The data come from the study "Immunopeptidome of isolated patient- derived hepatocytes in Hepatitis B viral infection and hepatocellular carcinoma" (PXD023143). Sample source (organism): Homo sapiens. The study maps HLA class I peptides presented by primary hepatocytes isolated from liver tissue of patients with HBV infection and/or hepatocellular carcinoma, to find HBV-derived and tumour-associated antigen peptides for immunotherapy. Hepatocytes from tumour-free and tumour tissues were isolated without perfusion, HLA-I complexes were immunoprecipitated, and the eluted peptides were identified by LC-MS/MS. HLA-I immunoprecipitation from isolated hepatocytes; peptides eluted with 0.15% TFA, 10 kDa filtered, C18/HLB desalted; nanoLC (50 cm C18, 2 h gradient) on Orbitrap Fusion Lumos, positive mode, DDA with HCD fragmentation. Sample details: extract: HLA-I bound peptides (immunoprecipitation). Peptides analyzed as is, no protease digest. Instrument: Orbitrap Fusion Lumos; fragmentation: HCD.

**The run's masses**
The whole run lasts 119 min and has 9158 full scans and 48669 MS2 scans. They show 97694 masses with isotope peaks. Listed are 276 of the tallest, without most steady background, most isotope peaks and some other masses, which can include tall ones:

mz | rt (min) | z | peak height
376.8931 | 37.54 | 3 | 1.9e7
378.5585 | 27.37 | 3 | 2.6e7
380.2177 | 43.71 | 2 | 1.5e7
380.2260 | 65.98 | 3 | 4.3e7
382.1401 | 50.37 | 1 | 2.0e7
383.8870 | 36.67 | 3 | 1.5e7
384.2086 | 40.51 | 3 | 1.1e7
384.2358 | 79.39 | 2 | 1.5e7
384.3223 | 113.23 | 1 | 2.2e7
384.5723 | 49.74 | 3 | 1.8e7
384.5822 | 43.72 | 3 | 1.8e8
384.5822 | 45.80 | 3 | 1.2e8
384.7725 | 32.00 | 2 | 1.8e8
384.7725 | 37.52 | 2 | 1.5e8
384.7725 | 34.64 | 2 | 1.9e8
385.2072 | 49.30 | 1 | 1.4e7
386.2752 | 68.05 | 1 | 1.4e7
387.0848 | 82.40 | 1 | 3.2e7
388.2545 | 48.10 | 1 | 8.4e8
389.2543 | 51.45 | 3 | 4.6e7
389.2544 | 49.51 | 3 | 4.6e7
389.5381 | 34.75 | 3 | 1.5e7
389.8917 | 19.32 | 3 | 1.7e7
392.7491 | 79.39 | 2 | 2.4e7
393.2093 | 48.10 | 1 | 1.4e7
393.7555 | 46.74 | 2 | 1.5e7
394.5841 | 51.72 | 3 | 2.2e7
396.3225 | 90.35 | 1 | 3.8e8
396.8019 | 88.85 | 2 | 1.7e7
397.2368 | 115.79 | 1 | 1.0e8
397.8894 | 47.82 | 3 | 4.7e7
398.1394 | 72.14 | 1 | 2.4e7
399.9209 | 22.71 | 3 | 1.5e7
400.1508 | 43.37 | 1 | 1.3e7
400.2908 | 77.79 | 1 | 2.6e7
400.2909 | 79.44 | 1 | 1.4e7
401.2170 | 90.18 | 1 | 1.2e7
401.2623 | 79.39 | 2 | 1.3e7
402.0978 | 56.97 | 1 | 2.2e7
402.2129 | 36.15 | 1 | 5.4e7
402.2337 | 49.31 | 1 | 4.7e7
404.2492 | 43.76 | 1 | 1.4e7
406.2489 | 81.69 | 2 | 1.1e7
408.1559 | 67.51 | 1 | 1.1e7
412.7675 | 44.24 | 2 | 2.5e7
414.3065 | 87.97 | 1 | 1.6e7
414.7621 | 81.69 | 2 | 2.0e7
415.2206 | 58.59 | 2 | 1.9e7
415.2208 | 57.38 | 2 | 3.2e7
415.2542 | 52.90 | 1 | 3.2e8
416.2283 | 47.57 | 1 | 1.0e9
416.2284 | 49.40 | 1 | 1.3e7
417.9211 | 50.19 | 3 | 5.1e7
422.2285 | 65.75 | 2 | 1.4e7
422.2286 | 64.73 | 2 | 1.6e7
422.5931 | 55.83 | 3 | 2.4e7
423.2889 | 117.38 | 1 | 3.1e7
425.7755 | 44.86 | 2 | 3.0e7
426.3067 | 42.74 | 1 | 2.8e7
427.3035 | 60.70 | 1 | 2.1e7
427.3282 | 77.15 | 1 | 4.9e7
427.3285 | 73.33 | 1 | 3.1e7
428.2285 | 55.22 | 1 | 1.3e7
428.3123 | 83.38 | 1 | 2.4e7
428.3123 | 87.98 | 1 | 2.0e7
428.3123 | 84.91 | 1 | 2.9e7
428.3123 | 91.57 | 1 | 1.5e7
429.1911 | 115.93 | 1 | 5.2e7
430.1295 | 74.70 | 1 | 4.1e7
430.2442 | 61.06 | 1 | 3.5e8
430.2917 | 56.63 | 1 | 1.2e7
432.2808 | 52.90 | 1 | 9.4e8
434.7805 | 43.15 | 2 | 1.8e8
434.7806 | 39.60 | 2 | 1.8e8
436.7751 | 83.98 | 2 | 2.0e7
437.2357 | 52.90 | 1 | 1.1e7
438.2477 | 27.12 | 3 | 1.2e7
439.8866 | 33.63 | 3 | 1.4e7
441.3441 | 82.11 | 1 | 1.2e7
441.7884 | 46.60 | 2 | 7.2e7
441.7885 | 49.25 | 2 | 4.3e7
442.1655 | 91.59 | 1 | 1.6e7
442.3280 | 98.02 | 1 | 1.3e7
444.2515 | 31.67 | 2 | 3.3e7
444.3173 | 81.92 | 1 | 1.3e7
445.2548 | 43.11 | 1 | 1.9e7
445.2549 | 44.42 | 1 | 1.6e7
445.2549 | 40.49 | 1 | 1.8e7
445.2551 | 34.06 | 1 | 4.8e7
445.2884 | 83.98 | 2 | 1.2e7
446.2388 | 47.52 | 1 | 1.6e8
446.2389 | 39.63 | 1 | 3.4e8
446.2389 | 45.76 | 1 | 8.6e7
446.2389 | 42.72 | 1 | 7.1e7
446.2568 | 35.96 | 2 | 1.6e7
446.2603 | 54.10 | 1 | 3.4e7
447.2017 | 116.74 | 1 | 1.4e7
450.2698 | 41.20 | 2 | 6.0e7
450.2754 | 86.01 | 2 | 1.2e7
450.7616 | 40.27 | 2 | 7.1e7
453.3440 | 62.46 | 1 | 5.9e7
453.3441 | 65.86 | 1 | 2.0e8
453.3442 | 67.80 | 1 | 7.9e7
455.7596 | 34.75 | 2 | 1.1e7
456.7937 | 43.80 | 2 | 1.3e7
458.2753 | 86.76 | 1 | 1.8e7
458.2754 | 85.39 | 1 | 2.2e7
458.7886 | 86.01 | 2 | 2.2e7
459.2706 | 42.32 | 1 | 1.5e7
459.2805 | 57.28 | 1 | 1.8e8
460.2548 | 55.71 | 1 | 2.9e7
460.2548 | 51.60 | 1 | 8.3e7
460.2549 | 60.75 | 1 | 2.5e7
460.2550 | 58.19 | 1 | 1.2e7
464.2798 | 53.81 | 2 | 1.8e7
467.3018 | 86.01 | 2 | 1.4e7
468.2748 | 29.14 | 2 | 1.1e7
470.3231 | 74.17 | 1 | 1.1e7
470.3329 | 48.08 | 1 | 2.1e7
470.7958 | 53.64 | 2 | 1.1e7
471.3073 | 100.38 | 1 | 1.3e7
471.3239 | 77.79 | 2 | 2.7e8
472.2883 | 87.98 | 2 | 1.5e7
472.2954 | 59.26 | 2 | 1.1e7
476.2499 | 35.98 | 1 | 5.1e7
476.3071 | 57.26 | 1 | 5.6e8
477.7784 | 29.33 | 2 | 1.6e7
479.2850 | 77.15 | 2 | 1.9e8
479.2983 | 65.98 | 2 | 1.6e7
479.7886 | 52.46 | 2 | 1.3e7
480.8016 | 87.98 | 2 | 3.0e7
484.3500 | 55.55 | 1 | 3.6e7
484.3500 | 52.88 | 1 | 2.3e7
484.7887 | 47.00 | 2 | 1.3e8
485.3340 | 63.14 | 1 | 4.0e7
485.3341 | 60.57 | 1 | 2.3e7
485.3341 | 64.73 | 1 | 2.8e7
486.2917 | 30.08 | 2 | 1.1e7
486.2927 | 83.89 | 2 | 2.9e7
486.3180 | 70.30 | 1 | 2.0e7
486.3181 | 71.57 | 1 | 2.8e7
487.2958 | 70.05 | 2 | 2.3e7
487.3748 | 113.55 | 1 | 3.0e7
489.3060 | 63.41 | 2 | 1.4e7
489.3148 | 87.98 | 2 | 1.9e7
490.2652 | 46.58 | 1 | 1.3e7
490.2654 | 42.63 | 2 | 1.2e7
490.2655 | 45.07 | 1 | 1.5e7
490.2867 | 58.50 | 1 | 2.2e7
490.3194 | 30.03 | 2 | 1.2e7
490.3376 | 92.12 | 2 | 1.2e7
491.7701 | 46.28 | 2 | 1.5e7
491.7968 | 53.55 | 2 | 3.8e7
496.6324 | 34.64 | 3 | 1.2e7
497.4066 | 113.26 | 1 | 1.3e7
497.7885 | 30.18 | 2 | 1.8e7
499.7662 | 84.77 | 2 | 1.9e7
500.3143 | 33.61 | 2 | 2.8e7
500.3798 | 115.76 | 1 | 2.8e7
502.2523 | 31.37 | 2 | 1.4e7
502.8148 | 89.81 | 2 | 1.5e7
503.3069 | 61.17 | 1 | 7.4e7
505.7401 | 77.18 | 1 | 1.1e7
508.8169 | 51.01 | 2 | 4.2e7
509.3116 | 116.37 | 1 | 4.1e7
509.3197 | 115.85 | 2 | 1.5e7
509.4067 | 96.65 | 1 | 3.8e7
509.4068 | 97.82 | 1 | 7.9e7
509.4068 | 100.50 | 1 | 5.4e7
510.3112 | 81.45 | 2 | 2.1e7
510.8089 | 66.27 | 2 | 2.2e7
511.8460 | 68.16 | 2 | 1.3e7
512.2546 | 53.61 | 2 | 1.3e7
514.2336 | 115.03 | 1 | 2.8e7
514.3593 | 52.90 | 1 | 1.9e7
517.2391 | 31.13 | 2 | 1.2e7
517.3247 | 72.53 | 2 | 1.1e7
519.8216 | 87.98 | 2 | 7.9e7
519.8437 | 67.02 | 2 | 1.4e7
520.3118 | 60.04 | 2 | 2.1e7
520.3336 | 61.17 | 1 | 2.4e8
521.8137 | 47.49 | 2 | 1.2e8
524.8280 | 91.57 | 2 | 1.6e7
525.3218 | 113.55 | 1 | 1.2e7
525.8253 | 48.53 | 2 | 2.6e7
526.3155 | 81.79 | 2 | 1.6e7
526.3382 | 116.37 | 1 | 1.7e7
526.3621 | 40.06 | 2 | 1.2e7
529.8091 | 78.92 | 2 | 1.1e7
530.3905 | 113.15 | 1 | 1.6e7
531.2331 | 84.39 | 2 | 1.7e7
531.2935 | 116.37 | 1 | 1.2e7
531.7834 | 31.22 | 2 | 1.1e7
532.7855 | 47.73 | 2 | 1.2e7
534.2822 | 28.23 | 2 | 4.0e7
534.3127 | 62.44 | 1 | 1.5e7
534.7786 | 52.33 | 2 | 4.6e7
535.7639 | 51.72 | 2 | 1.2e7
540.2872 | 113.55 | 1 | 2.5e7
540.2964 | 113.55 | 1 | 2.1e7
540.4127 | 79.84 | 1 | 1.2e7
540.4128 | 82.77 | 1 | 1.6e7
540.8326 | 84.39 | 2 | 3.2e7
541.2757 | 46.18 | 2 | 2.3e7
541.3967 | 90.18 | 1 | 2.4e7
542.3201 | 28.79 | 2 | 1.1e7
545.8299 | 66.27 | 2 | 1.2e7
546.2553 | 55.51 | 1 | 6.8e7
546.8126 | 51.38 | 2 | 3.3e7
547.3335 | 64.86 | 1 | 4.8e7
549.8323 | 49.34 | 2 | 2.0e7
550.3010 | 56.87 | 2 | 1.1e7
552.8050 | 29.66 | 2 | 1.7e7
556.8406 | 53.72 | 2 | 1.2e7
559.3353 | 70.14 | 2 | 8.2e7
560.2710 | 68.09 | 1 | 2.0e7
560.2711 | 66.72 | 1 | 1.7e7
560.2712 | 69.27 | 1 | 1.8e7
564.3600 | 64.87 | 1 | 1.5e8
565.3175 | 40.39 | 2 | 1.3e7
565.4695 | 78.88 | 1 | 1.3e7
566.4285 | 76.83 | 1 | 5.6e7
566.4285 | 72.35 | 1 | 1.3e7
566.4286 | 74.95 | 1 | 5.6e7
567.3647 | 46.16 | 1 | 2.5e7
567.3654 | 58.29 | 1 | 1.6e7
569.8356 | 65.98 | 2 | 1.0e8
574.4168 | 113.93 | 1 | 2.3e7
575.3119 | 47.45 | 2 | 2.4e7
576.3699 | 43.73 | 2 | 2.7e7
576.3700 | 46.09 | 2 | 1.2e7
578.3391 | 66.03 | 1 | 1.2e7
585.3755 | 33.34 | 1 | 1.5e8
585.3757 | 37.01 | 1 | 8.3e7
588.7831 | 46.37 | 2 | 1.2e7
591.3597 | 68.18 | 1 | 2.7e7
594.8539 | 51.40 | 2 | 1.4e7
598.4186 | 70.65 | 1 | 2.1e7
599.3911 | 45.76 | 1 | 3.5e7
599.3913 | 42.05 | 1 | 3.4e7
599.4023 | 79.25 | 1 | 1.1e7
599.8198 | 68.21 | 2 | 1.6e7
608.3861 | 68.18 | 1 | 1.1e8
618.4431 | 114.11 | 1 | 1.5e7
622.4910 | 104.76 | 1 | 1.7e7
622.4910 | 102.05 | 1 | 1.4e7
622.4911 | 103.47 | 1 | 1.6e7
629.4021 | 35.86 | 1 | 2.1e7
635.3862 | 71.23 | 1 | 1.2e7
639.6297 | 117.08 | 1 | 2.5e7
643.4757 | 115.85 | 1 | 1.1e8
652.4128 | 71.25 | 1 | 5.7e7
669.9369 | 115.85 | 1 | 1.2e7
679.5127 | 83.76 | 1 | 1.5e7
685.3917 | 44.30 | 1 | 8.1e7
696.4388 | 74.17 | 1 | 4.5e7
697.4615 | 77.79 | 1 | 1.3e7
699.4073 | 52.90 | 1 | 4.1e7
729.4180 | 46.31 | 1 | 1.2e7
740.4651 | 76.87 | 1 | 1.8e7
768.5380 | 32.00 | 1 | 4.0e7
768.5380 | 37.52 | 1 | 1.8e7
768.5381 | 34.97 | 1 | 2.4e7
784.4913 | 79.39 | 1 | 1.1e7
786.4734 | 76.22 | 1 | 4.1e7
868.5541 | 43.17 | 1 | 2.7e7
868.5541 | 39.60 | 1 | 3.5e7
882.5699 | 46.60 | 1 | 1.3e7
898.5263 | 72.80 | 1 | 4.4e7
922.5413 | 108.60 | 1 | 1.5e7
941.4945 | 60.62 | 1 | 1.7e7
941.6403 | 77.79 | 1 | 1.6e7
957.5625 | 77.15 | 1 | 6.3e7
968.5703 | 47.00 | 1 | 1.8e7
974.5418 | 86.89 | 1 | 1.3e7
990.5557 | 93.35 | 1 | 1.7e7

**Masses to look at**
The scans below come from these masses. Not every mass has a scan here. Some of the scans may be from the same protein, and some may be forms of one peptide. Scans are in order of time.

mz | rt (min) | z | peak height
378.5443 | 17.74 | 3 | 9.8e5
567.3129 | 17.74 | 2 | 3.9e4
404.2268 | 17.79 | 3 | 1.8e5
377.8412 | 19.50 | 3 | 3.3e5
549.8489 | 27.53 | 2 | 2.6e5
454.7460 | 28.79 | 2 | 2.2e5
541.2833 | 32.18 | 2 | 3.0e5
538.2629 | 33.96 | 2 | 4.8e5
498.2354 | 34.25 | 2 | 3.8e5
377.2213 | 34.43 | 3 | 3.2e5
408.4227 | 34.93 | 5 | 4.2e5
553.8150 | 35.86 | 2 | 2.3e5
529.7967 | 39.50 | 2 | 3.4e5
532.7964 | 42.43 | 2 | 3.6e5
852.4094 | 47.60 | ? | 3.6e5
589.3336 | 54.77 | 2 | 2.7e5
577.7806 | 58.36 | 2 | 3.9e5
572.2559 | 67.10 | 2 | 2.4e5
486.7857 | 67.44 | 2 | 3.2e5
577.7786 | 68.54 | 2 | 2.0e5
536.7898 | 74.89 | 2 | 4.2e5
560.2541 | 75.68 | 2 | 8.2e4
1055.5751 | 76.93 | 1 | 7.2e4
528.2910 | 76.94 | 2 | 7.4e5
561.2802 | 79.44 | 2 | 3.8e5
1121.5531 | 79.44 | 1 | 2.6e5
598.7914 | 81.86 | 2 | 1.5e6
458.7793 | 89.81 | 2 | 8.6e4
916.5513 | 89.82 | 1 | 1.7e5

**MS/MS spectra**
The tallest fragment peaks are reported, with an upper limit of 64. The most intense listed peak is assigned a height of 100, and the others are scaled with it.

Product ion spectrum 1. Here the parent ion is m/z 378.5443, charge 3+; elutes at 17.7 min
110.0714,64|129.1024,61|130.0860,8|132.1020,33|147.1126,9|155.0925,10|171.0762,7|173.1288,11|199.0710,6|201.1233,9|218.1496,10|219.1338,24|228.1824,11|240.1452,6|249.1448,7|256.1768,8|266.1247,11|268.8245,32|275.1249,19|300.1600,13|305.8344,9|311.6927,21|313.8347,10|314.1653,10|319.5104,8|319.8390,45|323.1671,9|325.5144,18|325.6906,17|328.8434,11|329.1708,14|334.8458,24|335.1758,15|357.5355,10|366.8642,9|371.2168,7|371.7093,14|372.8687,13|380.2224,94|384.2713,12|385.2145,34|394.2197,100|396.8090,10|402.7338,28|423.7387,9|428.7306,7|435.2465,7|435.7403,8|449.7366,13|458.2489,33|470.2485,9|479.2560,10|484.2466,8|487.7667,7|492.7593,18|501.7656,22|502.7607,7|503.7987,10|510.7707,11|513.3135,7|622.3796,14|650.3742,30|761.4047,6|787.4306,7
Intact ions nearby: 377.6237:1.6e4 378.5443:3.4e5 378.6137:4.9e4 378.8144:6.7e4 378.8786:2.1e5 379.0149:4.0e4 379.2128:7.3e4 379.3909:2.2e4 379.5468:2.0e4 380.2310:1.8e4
Explained peaks: y1 = 132.1020; y2 = 219.1338; y4 = 484.2466; b2 = 256.1768; b3 = 384.2713; b4 = 513.3135; b5 = 650.3742; b5 2+ = 325.6906; b6 = 787.4306; b6 2+ = 394.2197; b7 2+ = 458.2489; b8 2+ = 501.7656; y2-H2O = 201.1233; b6-H2O 2+ = 385.2145; b7-NH3 2+ = 449.7366; b8-H2O 2+ = 492.7593; a2 = 228.1824; a5 = 622.3796; parent-NH3 3+ = 372.8687; int(HQ) = 266.1247; int(HH) = 275.1249; H immonium = 110.0714
Top hit: RVKEHHQSL (prob. 0.99)
Protein: Cytochrome P450 2E1 (CYP2E1, P05181)

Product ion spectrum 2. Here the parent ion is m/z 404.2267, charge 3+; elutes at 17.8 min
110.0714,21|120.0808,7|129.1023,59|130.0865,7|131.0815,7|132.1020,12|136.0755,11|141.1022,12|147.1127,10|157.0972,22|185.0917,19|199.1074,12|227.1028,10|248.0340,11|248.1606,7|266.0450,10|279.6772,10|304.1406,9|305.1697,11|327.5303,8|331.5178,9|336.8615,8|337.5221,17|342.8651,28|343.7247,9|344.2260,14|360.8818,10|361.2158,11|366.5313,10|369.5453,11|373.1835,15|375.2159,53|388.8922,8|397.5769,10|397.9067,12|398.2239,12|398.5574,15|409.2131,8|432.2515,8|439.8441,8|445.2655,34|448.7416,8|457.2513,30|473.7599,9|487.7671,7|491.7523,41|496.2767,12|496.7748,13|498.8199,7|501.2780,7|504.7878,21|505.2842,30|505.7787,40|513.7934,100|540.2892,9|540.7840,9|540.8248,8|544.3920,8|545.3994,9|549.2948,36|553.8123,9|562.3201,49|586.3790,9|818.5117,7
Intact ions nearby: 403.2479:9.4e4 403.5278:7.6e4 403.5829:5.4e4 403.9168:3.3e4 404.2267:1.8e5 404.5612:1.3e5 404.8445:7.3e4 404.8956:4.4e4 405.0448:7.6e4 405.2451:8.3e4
Explained peaks: no ion series assigned
Top hit: no peptide assigned

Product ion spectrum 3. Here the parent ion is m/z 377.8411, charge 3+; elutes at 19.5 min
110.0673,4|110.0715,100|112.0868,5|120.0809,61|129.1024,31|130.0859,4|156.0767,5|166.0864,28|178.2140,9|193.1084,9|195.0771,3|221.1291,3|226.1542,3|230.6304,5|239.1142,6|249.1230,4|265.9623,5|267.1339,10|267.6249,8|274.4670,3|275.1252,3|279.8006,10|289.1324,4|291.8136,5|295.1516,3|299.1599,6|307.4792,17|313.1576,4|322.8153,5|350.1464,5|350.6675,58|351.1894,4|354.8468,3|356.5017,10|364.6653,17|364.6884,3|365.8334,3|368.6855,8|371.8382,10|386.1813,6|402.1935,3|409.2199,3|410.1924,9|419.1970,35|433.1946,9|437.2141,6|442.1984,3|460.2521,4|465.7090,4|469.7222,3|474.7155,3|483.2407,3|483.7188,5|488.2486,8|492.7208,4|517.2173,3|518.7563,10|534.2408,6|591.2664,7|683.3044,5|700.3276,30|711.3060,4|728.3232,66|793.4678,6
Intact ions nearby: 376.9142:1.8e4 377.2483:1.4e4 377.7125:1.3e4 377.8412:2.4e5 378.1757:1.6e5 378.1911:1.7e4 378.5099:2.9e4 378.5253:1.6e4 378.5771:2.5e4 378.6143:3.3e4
Explained peaks: y1 = 166.0864; y2 = 267.1339; b4 = 534.2408; b4 2+ = 267.6249; b5 = 591.2664; b6 = 728.3232; b6 2+ = 364.6653; b7 2+ = 433.1946; b8 2+ = 483.7188; y2-H2O = 249.1230; y3-H2O = 386.1813; y6-H2O 2+ = 368.6855; y7-H2O 2+ = 437.2141; b4-NH3 = 517.2173; b8-H2O 2+ = 474.7155; a3 = 350.1464; a6 = 700.3276; parent-H2O 3+ = 371.8382; int(HT) = 239.1142; int(HH) = 275.1252; int(HRG) = 351.1894; int(HRGH) = 488.2486; H immonium = 110.0715; R-NH3 immonium = 112.0868; F immonium = 120.0809
Top hit: (-17.03)-QEHRGHHTF (prob. 0.98)
Protein: Tripartite motif-containing protein 5 (TRIM5, Q9C035) (or a close relative)

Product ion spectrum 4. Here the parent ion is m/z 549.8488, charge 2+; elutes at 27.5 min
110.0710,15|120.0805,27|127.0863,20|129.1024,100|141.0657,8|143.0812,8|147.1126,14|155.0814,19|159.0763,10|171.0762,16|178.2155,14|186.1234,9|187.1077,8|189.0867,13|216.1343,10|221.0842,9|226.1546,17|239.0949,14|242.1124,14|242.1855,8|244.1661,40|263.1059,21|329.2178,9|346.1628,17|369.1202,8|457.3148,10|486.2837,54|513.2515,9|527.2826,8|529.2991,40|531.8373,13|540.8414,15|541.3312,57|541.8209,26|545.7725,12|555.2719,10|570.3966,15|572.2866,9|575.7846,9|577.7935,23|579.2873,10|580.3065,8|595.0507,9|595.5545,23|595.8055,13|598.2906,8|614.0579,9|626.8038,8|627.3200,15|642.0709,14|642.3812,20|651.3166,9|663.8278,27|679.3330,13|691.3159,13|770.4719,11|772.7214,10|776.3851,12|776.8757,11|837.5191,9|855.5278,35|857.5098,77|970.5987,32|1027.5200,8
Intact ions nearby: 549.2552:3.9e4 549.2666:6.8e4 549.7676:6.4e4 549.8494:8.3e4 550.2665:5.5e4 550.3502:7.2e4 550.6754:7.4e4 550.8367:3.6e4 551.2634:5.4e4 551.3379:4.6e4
Explained peaks: y1 = 147.1126; y2 = 244.1661; y5 = 529.2991; y6 = 642.3812; y7 = 770.4719; y8 = 857.5098; y9 = 970.5987; b2 = 242.1855; b3 = 329.2178; b4 = 457.3148; b5 = 570.3966; b8 = 855.5278; y1-H2O = 129.1024; y2-H2O = 226.1546; b8-H2O = 837.5191; parent-H2O 2+ = 540.8414; parent-NH3 2+ = 541.3312
Top hit: KLSKIPSTPK (prob. 0.99)
Protein: Echinoderm microtubule-associated protein-like 4 (EML4, Q9HC35)

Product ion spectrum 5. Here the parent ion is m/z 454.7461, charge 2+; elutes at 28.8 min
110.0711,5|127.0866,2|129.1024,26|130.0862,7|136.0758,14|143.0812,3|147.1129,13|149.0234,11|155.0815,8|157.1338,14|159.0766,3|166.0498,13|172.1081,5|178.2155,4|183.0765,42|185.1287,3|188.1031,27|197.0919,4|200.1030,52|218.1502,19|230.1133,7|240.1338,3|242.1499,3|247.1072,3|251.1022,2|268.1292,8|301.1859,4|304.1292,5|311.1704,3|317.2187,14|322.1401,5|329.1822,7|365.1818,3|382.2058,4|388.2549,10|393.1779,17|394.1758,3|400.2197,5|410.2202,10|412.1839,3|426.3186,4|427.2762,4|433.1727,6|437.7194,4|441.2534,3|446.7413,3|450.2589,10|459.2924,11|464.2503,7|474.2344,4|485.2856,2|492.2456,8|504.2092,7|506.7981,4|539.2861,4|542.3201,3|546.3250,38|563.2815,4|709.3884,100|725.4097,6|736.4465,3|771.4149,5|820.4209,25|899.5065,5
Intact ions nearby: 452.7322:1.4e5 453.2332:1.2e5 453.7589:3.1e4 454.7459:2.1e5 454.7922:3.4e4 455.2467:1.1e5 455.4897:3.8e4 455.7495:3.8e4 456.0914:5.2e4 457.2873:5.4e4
Explained peaks: y1 = 147.1129; y2 = 218.1502; y3 = 317.2187; y4 = 388.2549; y5 = 459.2924; y6 = 546.3250; y7 = 709.3884; b2 = 200.1030; y1-H2O = 129.1024; y1-NH3 = 130.0862; y8-NH3 = 820.4209; y8-H2O 2+ = 410.2202; b2-NH3 = 183.0765; b4-NH3 = 433.1727; b5-NH3 = 504.2092; a2 = 172.1081; int(AA) = 143.0812; int(SA) = 159.0766; int(SAA) = 230.1133; int(AAV) = 242.1499; int(YS) = 251.1022; int(YSA-H2O) = 304.1292; int(YSA) = 322.1401; int(SAAV) = 329.1822; int(YSAA) = 393.1779; Y immonium = 136.0758
Top hit: AQYSAAVAK (prob. 0.99)
Protein: Inter-alpha-trypsin inhibitor heavy chain H4 (ITIH4, Q14624)

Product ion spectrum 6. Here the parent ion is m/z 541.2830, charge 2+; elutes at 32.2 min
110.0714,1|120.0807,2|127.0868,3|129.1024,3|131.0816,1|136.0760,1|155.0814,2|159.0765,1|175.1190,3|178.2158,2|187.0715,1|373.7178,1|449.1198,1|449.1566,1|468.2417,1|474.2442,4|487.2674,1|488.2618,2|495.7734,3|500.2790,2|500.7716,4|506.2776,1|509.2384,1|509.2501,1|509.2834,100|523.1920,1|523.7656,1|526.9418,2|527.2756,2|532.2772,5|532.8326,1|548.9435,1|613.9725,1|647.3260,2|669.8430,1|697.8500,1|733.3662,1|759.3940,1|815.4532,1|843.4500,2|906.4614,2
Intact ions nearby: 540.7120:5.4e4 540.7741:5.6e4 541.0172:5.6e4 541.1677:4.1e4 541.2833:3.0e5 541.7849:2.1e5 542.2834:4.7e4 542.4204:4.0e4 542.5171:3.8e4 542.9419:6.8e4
Explained peaks: y1 = 175.1190; y4 = 506.2776; b2 = 159.0765; b6 = 647.3260; y4-H2O = 488.2618; y6-NH3 = 759.3940; y7-NH3 = 906.4614; b8-CH4SO = 843.4500; a2 = 131.0816; parent-CH4SO 2+ = 509.2834; parent-H2O 2+ = 532.2772; F immonium = 120.0807
Top hit: GTFNRAM(+15.99)LR (prob. 0.90)
Protein: Cytoplasmic dynein 1 heavy chain 1 (DYNC1H1, Q14204)

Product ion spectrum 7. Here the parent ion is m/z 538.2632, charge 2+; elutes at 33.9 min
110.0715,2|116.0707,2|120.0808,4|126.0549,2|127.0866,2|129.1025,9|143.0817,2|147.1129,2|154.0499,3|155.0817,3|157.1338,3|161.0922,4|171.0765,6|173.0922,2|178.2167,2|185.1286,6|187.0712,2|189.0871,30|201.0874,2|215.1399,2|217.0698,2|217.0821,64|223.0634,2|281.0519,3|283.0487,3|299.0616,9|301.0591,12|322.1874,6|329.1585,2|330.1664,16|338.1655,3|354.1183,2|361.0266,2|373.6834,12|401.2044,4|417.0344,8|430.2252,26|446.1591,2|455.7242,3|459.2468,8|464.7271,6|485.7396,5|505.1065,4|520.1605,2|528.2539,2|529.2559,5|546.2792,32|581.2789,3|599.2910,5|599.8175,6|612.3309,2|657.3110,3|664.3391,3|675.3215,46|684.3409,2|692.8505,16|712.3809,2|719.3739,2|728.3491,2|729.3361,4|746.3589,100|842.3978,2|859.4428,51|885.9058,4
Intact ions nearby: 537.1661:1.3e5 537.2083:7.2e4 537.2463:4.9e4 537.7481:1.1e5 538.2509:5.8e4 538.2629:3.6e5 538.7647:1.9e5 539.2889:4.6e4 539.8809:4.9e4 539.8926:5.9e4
Explained peaks: y2 = 322.1874; y3 = 459.2468; y4 = 546.2792; y5 = 675.3215; y5 2+ = 338.1655; y6 = 746.3589; y6 2+ = 373.6834; y7 = 859.4428; y7 2+ = 430.2252; b2 = 217.0821; b3 = 330.1664; b4 = 401.2044; b8 2+ = 455.7242; y5-H2O = 657.3110; y5-H2O 2+ = 329.1585; y6-H2O = 728.3491; y6-NH3 = 729.3361; y8-H2O 2+ = 485.7396; a2 = 189.0871; parent-H2O 2+ = 529.2559; int(IA-CO) = 157.1338; int(AE-CO) = 173.0922; int(IA) = 185.1286; int(AE) = 201.0874; H immonium = 110.0715; F immonium = 120.0808
Top hit: SEIAESHRF (prob. 0.99)
Protein: Histidine ammonia-lyase (HAL, P42357)

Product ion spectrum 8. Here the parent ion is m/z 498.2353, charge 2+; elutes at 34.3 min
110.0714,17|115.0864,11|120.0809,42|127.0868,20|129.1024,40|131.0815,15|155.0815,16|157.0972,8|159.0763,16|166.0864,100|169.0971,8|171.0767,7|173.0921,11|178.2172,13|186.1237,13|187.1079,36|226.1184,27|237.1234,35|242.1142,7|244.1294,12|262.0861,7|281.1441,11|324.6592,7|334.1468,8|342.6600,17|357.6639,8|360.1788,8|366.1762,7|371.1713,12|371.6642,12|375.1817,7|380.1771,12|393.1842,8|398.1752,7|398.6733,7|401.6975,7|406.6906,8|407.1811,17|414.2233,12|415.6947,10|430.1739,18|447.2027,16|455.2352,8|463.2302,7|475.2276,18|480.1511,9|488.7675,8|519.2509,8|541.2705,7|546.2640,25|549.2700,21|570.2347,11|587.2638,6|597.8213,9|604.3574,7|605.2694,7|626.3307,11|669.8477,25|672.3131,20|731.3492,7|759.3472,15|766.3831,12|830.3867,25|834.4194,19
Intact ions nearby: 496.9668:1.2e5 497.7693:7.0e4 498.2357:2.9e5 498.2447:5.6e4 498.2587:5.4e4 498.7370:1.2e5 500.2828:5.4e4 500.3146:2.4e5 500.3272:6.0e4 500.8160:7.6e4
Explained peaks: y1 = 166.0864; y2 = 237.1234; y5 = 549.2700; b2 = 186.1237; b4 = 447.2027; b6 = 672.3131; b7 = 759.3472; b7 2+ = 380.1771; b8 = 830.3867; b8 2+ = 415.6947; b2-NH3 = 169.0971; b4-NH3 = 430.1739; b7-H2O 2+ = 371.1713; b7-NH3 2+ = 371.6642; b8-CH4SO = 766.3831; b8-H2O 2+ = 406.6906; b8-NH3 2+ = 407.1811; a7 = 731.3492; F immonium = 120.0809
Top hit: GKM(+15.99)NPQSAF (prob. 0.99)
Protein: Sterol carrier protein 2 (SCP2, P22307)

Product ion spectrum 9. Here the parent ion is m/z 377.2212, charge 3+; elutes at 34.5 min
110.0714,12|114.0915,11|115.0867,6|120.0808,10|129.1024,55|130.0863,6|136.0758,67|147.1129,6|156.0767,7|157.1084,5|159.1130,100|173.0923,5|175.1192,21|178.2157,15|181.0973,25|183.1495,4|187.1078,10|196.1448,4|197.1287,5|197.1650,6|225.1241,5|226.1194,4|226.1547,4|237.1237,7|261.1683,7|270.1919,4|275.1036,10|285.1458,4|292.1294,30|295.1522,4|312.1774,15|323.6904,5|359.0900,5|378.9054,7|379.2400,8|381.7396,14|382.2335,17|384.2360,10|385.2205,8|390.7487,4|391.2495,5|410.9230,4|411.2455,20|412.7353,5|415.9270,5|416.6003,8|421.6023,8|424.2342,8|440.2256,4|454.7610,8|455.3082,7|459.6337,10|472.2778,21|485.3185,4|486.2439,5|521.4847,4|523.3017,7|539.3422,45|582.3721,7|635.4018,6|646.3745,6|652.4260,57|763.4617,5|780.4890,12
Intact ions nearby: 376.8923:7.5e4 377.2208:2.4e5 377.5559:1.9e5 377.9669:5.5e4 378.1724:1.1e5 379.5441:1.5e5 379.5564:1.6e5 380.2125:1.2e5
Explained peaks: y1 = 175.1192; y2 = 312.1774; y3 = 411.2455; y4 = 539.3422; y5 = 652.4260; y6 = 780.4890; y6 2+ = 390.7487; y7 2+ = 472.2778; b2 = 187.1078; y1-H2O = 157.1084; y2-NH3 = 295.1522; y5-NH3 = 635.4018; y6-NH3 = 763.4617; y6-NH3 2+ = 382.2335; a2 = 159.1130; int(YQ) = 292.1294; H immonium = 110.0714; Y immonium = 136.0758
Top hit: SVYQIKVHR (prob. 0.99)
Protein: Cytoplasmic dynein 1 heavy chain 1 (DYNC1H1, Q14204)

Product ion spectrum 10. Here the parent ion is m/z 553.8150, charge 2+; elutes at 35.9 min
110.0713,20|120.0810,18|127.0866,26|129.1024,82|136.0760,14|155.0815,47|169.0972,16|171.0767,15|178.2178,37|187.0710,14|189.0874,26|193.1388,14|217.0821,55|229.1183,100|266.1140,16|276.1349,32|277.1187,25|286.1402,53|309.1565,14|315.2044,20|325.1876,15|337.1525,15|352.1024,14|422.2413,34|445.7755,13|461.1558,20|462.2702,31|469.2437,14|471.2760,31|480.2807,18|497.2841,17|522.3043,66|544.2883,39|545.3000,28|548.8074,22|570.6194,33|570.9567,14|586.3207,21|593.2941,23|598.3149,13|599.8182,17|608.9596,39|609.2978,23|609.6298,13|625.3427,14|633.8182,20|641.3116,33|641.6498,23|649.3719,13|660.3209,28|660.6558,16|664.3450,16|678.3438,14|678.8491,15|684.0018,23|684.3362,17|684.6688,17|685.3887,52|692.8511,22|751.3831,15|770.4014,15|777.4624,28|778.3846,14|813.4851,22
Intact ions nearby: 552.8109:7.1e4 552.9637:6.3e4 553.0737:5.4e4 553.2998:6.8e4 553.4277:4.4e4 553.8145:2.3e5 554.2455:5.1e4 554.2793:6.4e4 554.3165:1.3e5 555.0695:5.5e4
Explained peaks: y3 = 422.2413; y5 = 649.3719; y5 2+ = 325.1876; y6 = 777.4624; y7 2+ = 445.7755; b2 = 217.0821; b5 = 586.3207; b6 = 685.3887; b7 = 813.4851; b8 2+ = 471.2760; y2-H2O = 276.1349; y2-NH3 = 277.1187; b8-H2O 2+ = 462.2702; a2 = 189.0874; parent-NH3 2+ = 545.3000; F immonium = 120.0810
Top hit: SEIKQVKQF (prob. 0.99)
Protein: E3 ubiquitin-protein ligase HECTD3 (HECTD3, Q5T447)

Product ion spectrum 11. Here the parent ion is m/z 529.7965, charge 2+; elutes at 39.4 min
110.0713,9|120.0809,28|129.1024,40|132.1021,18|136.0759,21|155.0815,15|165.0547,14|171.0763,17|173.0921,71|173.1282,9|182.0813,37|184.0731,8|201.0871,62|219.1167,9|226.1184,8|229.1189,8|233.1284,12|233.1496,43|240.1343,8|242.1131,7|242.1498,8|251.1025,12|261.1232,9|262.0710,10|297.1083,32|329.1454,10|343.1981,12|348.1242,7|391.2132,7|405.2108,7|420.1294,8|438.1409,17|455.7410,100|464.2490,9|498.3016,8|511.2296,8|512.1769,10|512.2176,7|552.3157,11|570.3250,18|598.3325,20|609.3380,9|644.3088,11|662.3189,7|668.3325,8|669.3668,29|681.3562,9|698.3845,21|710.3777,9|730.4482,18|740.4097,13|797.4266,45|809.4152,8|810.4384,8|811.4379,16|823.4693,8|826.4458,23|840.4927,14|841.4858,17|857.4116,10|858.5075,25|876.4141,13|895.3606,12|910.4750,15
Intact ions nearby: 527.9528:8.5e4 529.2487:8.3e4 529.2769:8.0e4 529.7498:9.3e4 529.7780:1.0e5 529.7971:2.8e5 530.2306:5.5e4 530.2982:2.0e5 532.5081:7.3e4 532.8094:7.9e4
Explained peaks: y1 = 132.1021; y2 = 233.1496; y6 = 730.4482; y7 = 858.5075; b2 = 201.0871; b3 = 329.1454; b5 = 570.3250; b6 = 698.3845; b7 = 826.4458; b8 2+ = 464.2490; y3-H2O = 343.1981; y7-H2O = 840.4927; y7-NH3 = 841.4858; b5-H2O = 552.3157; b6-NH3 = 681.3562; b7-NH3 = 809.4152; b7-NH3 2+ = 405.2108; a2 = 173.0921; int(LQ) = 242.1498; int(QKLQ) = 498.3016
Top hit: AEQKLQQTL (prob. 0.99)
Protein: Liprin-alpha-1 (PPFIA1, Q13136)

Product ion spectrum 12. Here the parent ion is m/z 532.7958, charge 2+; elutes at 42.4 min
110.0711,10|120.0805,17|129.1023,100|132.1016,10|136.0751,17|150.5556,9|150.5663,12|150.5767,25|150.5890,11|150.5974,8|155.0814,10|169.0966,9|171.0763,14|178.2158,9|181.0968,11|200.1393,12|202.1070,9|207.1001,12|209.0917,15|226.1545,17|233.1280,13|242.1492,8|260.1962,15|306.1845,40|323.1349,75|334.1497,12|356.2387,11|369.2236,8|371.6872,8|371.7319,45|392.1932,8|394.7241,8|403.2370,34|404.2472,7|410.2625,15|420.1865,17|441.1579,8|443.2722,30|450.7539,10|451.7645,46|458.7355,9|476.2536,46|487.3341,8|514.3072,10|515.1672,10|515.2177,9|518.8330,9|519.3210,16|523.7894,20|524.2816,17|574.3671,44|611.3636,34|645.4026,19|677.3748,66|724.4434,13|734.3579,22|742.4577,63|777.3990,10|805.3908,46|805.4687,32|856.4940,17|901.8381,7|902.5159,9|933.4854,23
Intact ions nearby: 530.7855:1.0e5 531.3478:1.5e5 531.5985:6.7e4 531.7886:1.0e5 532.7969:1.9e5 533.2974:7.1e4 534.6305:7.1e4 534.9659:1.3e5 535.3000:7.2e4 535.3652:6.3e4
Explained peaks: y1 = 132.1016; y2 = 260.1962; y4 = 487.3341; y5 = 574.3671; y6 = 645.4026; y7 = 742.4577; y7 2+ = 371.7319; y8 = 856.4940; b2 = 209.0917; b3 = 323.1349; b4 = 420.1865; b7 = 734.3579; b8 = 805.3908; b9 = 933.4854; y7-H2O = 724.4434; b9-NH3 2+ = 458.7355; a2 = 181.0968; a4 = 392.1932; a8 = 777.3990; parent-H2O 2+ = 523.7894; parent-NH3 2+ = 524.2816; int(RAK) = 356.2387; int(SRAK) = 443.2722; int(PASRAK) = 611.3636
Top hit: (-17.03)-QPNPASRAKL (prob. 0.99)
Protein: Endophilin-A2 (SH3GL1, Q99961) (or a close relative)

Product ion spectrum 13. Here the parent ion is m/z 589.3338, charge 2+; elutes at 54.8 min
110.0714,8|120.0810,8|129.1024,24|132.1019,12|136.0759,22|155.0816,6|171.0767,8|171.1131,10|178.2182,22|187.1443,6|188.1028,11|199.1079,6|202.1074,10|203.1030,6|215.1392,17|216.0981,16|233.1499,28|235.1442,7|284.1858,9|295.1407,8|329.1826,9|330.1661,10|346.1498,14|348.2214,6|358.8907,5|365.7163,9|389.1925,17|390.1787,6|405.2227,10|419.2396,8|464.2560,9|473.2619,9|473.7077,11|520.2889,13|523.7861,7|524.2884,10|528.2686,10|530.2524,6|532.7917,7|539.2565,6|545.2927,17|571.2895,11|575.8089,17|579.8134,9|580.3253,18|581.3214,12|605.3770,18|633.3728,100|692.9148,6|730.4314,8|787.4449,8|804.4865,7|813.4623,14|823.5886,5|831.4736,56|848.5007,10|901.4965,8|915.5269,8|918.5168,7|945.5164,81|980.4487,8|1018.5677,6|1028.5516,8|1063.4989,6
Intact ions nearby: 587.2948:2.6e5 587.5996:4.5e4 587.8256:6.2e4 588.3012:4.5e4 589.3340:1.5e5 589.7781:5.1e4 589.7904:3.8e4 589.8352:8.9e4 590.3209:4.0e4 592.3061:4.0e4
Explained peaks: y1 = 132.1019; y2 = 233.1499; y5 = 545.2927; y8 = 915.5269; b3 = 419.2396; b4 = 520.2889; b5 = 633.3728; b6 = 730.4314; b6 2+ = 365.7163; b7 = 831.4736; b8 = 945.5164; b8 2+ = 473.2619; b9 2+ = 523.7861; y2-H2O = 215.1392; y3-H2O = 329.1826; y3-NH3 = 330.1661; y5-NH3 = 528.2686; b7-H2O = 813.4623; b8-H2O 2+ = 464.2560; b9-H2O = 1028.5516; a2 = 235.1442; a5 = 605.3770; parent-H2O 2+ = 580.3253; int(PT-CO) = 171.1131; int(TN-CO) = 188.1028; int(PT) = 199.1079; int(TN) = 216.0981; Y immonium = 136.0759
Top hit: YVRTLPTNTL (prob. 0.99)
Protein: Long-chain-fatty-acid--CoA ligase 1 (ACSL1, P33121)

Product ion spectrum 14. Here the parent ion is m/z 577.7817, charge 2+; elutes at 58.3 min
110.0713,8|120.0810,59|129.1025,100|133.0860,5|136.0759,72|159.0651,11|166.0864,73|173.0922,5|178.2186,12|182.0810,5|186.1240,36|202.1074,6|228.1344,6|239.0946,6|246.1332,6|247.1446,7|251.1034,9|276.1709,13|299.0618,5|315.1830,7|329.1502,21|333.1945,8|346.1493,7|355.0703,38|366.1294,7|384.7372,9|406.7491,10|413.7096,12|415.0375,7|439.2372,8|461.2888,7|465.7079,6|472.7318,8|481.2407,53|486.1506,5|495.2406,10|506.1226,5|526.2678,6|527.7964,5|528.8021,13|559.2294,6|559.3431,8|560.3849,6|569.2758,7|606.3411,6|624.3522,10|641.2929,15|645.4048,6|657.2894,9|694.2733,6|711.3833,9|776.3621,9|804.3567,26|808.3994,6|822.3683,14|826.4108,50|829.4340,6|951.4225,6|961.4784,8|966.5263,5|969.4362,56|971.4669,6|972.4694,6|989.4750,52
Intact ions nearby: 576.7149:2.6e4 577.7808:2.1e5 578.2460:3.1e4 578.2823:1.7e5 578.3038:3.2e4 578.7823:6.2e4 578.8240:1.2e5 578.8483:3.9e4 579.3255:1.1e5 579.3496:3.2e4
Explained peaks: y1 = 166.0864; y2 = 329.1502; y5 = 694.2733; y6 = 822.3683; y7 = 969.4362; b2 = 186.1240; b3 = 333.1945; b4 = 461.2888; b5 = 624.3522; b6 = 711.3833; b7 = 826.4108; b7 2+ = 413.7096; b8 = 989.4750; b8 2+ = 495.2406; y6-H2O = 804.3567; y7-H2O = 951.4225; b3-H2O = 315.1830; b5-H2O = 606.3411; b7-H2O = 808.3994; b8-H2O = 971.4669; a8 = 961.4784; int(YS) = 251.1034; int(KF) = 276.1709; int(YSD) = 366.1294; int(FKY) = 439.2372; int(FKYS) = 526.2678; F immonium = 120.0810; Y immonium = 136.0759; b8-H2O 13C = 972.4694
Top hit: GKFKYSDYF (prob. 0.99)
Protein: Cytochrome P450 2E1 (CYP2E1, P05181)

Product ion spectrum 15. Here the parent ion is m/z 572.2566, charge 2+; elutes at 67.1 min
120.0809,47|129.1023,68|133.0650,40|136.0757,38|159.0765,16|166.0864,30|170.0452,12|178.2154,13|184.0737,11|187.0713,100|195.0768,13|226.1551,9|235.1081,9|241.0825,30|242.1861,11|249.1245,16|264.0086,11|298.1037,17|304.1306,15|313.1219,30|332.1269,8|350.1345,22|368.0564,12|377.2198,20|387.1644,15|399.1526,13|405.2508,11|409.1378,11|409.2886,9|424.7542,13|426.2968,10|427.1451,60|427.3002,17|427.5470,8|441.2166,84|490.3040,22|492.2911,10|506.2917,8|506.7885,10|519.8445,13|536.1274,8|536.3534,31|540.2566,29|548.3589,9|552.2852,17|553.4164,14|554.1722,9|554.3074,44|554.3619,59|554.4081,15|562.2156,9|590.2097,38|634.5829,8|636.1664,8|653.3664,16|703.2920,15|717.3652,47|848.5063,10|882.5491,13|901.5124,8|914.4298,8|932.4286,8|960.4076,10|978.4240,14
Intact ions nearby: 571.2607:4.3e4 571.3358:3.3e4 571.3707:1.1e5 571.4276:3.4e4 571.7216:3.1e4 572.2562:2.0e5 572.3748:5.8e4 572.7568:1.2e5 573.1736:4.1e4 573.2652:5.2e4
Explained peaks: y1 = 166.0864; y2 = 313.1219; y3 = 441.2166; y5 = 717.3652; b2 = 241.0825; b3 = 298.1037; b4 = 427.1451; b5 = 590.2097; b6 = 703.2920; b8 = 978.4240; y2-CH4SO = 249.1245; y3-CH4SO = 377.2198; y4-CH4SO = 490.3040; y5-CH4SO = 653.3664; b4-H2O = 409.1378; b8-CH4SO = 914.4298; b8-H2O = 960.4076; a4 = 399.1526; a5 = 562.2156; parent-CH4SO 2+ = 540.2566; int(GEY-H2O) = 332.1269; int(GEY) = 350.1345; int(YIK) = 405.2508; int(YIKM(+15.99)) = 552.2852; F immonium = 120.0809; Y immonium = 136.0757
Top hit: (-17.03)-QEGEYIKM(+15.99)F (prob. 0.99)
Protein: Echinoderm microtubule-associated protein-like 4 (EML4, Q9HC35)

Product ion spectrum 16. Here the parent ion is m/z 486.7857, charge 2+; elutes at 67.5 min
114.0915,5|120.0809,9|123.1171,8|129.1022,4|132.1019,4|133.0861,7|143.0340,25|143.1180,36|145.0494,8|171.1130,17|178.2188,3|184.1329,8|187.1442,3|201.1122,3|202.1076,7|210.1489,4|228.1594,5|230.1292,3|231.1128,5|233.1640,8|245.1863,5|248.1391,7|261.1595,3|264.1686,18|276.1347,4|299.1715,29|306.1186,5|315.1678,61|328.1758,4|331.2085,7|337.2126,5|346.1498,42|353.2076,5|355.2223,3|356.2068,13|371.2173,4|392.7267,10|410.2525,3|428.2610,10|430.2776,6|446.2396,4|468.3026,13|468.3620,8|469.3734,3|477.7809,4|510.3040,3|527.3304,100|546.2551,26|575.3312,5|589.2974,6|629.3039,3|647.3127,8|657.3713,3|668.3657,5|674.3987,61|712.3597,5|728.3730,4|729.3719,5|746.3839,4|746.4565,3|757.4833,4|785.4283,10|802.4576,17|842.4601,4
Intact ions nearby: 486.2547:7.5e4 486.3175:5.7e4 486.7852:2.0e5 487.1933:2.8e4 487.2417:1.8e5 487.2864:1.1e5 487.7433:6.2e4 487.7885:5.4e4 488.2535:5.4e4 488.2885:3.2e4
Explained peaks: y3 = 331.2085; y4 = 430.2776; y5 = 527.3304; y5 2+ = 264.1686; y6 = 674.3987; y7 = 802.4576; b2 = 171.1130; b3 = 299.1715; b4 = 446.2396; y5-NH3 = 510.3040; y6-NH3 = 657.3713; y7-NH3 = 785.4283; a2 = 143.1180; parent-H2O 2+ = 477.7809; int(QF-CO) = 248.1391; int(QF) = 276.1347; int(PVGR) = 410.2525; F immonium = 120.0809
Top hit: GLQFPVGRV (prob. 0.99)
Protein: Histone H2A.J (H2AJ, Q9BTM1) (or a close relative)

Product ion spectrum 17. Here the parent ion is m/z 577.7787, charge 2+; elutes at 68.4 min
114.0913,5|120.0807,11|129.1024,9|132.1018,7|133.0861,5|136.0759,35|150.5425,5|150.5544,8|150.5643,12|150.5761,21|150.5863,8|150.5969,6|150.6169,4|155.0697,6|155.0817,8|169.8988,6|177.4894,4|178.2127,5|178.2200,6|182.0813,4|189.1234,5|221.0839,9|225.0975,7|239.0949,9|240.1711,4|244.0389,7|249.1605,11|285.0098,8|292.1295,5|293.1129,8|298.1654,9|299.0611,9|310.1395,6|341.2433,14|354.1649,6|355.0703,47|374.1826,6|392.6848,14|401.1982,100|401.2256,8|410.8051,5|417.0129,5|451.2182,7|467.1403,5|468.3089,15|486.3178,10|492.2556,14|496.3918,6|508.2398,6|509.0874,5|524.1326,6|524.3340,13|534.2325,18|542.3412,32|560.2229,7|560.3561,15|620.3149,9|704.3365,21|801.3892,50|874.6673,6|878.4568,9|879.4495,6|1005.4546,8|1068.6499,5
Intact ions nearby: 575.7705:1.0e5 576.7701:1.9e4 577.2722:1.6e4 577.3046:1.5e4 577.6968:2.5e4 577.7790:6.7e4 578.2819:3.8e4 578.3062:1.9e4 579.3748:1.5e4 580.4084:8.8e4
Explained peaks: y1 = 182.0813; y2 = 310.1395; y4 = 534.2325; y6 = 704.3365; y7 = 801.3892; y7 2+ = 401.1982; b3 = 354.1649; b4 = 451.2182; b5 = 508.2398; y2-H2O = 292.1295; y2-NH3 = 293.1129; y7-NH3 2+ = 392.6848; int(PGLSH) = 492.2556; int(PGLSHQ) = 620.3149; Y immonium = 136.0759
Top hit: (-17.03)-QELPGLSHQY (prob. 0.99)
Protein: DNA repair nuclease/redox regulator APEX1 (APEX1, P27695)

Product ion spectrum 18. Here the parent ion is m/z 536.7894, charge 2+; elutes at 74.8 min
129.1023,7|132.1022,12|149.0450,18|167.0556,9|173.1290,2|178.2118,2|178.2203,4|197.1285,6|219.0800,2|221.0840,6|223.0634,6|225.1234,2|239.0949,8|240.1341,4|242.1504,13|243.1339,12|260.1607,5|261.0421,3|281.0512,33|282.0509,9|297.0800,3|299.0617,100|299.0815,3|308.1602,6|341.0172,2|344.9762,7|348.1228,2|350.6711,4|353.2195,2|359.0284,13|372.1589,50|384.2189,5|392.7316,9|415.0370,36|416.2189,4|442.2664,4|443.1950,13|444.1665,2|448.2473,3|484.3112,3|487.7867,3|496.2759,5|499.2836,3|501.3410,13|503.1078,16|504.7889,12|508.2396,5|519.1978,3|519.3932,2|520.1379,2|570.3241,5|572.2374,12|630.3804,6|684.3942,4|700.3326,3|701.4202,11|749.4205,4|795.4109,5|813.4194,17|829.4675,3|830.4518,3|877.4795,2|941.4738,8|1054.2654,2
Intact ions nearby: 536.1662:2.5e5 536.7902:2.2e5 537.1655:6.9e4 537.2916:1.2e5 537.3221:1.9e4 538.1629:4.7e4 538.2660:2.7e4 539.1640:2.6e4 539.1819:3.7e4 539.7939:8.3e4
Explained peaks: y1 = 132.1022; y2 = 260.1607; y4 = 501.3410; y5 = 630.3804; y6 = 701.4202; b2 = 225.1234; b3 = 372.1589; b4 = 443.1950; b5 = 572.2374; b6 = 700.3326; b6 2+ = 350.6711; b7 = 813.4194; b8 = 941.4738; y2-H2O = 242.1504; y2-NH3 = 243.1339; y4-NH3 = 484.3112; y6-NH3 = 684.3942; y7-H2O = 830.4518; y7-NH3 2+ = 416.2189; b3-CH4SO = 308.1602; b5-CH4SO = 508.2396; b7-CH4SO = 749.4205; b7-H2O = 795.4109; b8-CH4SO = 877.4795; a2 = 197.1285; parent-CH4SO 2+ = 504.7889; int(M(+15.99)AE) = 348.1228; int(AEKL) = 442.2664
Top hit: (-17.03)-QLM(+15.99)AEKLQL (prob. 0.99)
Protein: Myosin-9 (MYH9, P35579)

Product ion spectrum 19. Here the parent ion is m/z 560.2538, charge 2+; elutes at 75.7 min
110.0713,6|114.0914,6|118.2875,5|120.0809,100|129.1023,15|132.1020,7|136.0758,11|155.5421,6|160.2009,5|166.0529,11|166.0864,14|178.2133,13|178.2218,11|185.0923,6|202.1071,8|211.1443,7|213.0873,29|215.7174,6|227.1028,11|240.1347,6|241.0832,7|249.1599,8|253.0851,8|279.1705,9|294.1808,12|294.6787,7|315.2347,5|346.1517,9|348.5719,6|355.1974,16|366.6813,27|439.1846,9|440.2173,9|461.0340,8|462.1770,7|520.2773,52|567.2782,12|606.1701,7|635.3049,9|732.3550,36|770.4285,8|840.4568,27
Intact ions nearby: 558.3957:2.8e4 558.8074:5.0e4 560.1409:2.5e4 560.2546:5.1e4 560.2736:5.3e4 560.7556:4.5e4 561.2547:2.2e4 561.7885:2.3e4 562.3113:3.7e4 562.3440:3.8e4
Explained peaks: y1 = 166.0864; y2 = 294.1808; y4 = 520.2773; y5 = 635.3049; y6 = 732.3550; y6 2+ = 366.6813; y7 2+ = 440.2173; b2 = 241.0832; a2 = 213.0873; int(PE) = 227.1028; int(PEK) = 355.1974; int(PDPE) = 439.1846; int(PDPEK) = 567.2782; F immonium = 120.0809
Top hit: (-17.03)-QEFPDPEKF (prob. 0.99)
Protein: Cytochrome P450 2E1 (CYP2E1, P05181)

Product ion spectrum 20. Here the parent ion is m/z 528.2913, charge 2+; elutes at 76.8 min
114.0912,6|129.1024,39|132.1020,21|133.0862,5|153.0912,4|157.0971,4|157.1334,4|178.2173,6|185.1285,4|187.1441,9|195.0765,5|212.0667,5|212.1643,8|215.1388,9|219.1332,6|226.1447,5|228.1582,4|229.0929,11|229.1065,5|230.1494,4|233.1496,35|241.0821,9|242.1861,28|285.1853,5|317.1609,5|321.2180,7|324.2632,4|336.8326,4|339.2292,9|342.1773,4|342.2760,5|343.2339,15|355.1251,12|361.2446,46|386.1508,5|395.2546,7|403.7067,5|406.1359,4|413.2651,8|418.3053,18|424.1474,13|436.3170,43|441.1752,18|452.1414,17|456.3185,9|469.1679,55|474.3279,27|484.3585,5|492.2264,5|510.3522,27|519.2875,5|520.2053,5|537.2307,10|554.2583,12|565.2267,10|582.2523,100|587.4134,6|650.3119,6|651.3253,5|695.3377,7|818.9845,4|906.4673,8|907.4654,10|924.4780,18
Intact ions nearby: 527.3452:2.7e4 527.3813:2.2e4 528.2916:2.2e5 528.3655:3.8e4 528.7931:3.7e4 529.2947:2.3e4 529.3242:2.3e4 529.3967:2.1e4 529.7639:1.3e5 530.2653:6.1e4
Explained peaks: y1 = 132.1020; y2 = 233.1496; y3 = 361.2446; y4 = 474.3279; y5 = 587.4134; b2 = 241.0821; b3 = 355.1251; b4 = 469.1679; b5 = 582.2523; b6 = 695.3377; b8 = 924.4780; y1-H2O = 114.0912; y2-H2O = 215.1388; y3-H2O = 343.2339; y4-H2O = 456.3185; b4-NH3 = 452.1414; b5-NH3 = 565.2267; b7-NH3 2+ = 403.7067; b8-H2O = 906.4673; a4 = 441.1752; a5 = 554.2583; parent-H2O 2+ = 519.2875; int(NN) = 229.0929; int(KT) = 230.1494; int(LK) = 242.1861; int(NNL) = 342.1773
Top hit: (-17.03)-QENNLLKTL (prob. 0.99)
Protein: TSC22 domain family protein 1 (TSC22D1, Q15714)

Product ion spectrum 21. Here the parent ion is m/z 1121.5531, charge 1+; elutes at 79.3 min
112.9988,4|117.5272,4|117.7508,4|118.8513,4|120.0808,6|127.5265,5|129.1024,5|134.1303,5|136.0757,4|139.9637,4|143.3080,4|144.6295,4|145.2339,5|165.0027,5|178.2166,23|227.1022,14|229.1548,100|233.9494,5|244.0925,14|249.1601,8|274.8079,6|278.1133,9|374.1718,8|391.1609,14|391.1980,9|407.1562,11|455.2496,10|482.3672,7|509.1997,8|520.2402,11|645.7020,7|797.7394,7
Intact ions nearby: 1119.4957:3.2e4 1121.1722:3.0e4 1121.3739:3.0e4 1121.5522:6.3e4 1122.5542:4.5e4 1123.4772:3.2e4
Explained peaks: y2 = 229.1548; y4 = 455.2496; b3 = 391.1980; b4 = 520.2402; a2 = 249.1601; int(PE) = 227.1022; int(NE) = 244.0925; int(YN) = 278.1133; int(EFP) = 374.1718; int(NEF) = 391.1609; int(YNE) = 407.1562; F immonium = 120.0808; Y immonium = 136.0757
Top hit: LYNEFPEPI (prob. 0.95)
Protein: Ras-related protein Rab-7a (RAB7A, P51149)

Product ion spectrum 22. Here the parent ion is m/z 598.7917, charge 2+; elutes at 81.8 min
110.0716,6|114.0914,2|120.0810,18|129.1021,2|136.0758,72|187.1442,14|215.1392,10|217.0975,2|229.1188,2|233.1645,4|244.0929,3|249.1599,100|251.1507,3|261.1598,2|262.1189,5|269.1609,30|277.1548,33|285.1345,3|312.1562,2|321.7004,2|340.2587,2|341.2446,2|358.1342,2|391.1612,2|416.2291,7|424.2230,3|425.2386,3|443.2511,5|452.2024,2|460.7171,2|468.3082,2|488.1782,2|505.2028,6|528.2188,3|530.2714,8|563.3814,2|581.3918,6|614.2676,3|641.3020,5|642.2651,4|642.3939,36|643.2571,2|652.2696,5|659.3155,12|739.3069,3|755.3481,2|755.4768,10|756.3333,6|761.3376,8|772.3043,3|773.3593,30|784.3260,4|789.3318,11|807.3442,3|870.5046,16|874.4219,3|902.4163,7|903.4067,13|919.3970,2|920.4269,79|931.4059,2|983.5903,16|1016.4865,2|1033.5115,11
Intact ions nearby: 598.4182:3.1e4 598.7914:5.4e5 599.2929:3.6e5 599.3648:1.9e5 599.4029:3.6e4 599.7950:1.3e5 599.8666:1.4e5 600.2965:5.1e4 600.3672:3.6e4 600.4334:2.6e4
Explained peaks: y2 = 269.1609; y3 = 416.2291; y4 = 530.2714; y5 = 659.3155; y6 = 773.3593; y7 = 920.4269; y7 2+ = 460.7171; y8 = 1033.5115; b2 = 277.1548; b3 = 424.2230; y1-H2O = 114.0914; y2-H2O = 251.1507; y5-H2O = 641.3020; y6-H2O = 755.3481; y6-NH3 = 756.3333; y7-H2O = 902.4163; y7-NH3 = 903.4067; y7-NH3 2+ = 452.2024; y8-NH3 = 1016.4865; a2 = 249.1599; int(LF-CO) = 233.1645; int(NE) = 244.0929; int(LF) = 261.1598; int(FN) = 262.1189; int(FH) = 285.1345; int(NEN) = 358.1342; int(FNE) = 391.1612; int(FNEN) = 505.2028; int(ENFH) = 528.2188; H immonium = 110.0716; F immonium = 120.0810; Y immonium = 136.0758
Top hit: YLFNENFHL (prob. 0.99)
Protein: Cytochrome P450 2E1 (CYP2E1, P05181)

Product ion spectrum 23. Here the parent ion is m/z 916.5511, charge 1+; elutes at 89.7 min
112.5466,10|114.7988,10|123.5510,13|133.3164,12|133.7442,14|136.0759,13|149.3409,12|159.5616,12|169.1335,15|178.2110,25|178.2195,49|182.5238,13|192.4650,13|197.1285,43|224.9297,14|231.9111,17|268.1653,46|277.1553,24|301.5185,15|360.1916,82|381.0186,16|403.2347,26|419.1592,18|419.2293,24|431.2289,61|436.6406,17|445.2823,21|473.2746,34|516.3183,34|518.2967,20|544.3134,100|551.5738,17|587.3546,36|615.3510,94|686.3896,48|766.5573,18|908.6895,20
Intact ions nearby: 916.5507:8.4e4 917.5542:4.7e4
Explained peaks: b3 = 268.1653; b4 = 431.2289; b5 = 544.3134; b6 = 615.3510; b7 = 686.3896; a4 = 403.2347; a5 = 516.3183; a6 = 587.3546; int(PVY) = 360.1916; int(YLAA) = 419.2293; int(PVYL) = 473.2746; Y immonium = 136.0759
Top hit: APVYLAAVL (prob. 0.90)
Protein: Histone H2A.J (H2AJ, Q9BTM1) (or a close relative)

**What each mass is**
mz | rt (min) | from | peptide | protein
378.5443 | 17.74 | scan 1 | RVKEHHQSL | CYP2E1
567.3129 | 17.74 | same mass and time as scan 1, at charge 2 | RVKEHHQSL | CYP2E1
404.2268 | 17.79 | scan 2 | not assigned | -
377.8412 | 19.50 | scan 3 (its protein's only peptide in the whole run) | (-17.03)-QEHRGHHTF | TRIM5 (or a close relative) (rests on one peptide)
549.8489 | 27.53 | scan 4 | KLSKIPSTPK | EML4
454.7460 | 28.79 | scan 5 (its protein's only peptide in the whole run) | AQYSAAVAK | ITIH4 (rests on one peptide)
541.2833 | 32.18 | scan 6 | GTFNRAM(+15.99)LR | DYNC1H1
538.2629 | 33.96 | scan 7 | SEIAESHRF | HAL
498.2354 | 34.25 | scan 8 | GKM(+15.99)NPQSAF | SCP2
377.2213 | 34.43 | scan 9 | SVYQIKVHR | DYNC1H1
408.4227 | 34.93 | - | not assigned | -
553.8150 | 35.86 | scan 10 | SEIKQVKQF | HECTD3
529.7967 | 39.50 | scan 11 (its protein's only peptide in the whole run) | AEQKLQQTL | PPFIA1 (rests on one peptide)
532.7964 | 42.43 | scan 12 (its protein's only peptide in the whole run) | (-17.03)-QPNPASRAKL | SH3GL1 (or a close relative) (rests on one peptide)
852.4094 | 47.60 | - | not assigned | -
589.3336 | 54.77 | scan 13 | YVRTLPTNTL | ACSL1
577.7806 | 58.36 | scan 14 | GKFKYSDYF | CYP2E1
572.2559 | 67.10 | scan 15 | (-17.03)-QEGEYIKM(+15.99)F | EML4
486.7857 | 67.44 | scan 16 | GLQFPVGRV | H2AJ (or a close relative)
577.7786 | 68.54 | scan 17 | (-17.03)-QELPGLSHQY | APEX1
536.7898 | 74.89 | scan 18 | (-17.03)-QLM(+15.99)AEKLQL | MYH9
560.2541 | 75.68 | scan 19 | (-17.03)-QEFPDPEKF | CYP2E1
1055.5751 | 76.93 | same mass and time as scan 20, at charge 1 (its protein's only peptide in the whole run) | (-17.03)-QENNLLKTL | TSC22D1 (rests on one peptide)
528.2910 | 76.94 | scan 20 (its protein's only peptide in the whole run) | (-17.03)-QENNLLKTL | TSC22D1 (rests on one peptide)
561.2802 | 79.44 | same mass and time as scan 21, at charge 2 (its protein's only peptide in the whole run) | LYNEFPEPI | RAB7A (rests on one peptide)
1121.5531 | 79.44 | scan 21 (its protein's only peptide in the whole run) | LYNEFPEPI | RAB7A (rests on one peptide)
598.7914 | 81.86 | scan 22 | YLFNENFHL | CYP2E1
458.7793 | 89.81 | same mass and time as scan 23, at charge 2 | APVYLAAVL | H2AJ (or a close relative)
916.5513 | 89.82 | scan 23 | APVYLAAVL | H2AJ (or a close relative)

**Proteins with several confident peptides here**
- Scans 1, 14, 19 and 22: 4 peptides of Cytochrome P450 2E1 (CYP2E1, P05181). These scans cover residues 201-209, 249-257, 401-409 and 419-427 of its 493 residues.
- Scans 4 and 15: 2 peptides of Echinoderm microtubule-associated protein-like 4 (EML4, Q9HC35). These scans cover residues 194-203 and 222-230 of its 981 residues.
- Scans 6 and 9: 2 peptides of Cytoplasmic dynein 1 heavy chain 1 (DYNC1H1, Q14204). These scans cover residues 2749-2757 and 2957-2965 of its 4646 residues.
- Scans 16 and 23: 2 peptides of Histone H2A.J (H2AJ, Q9BTM1). These scans cover residues 23-31 and 48-56 of its 129 residues. Each could also come from a close relative.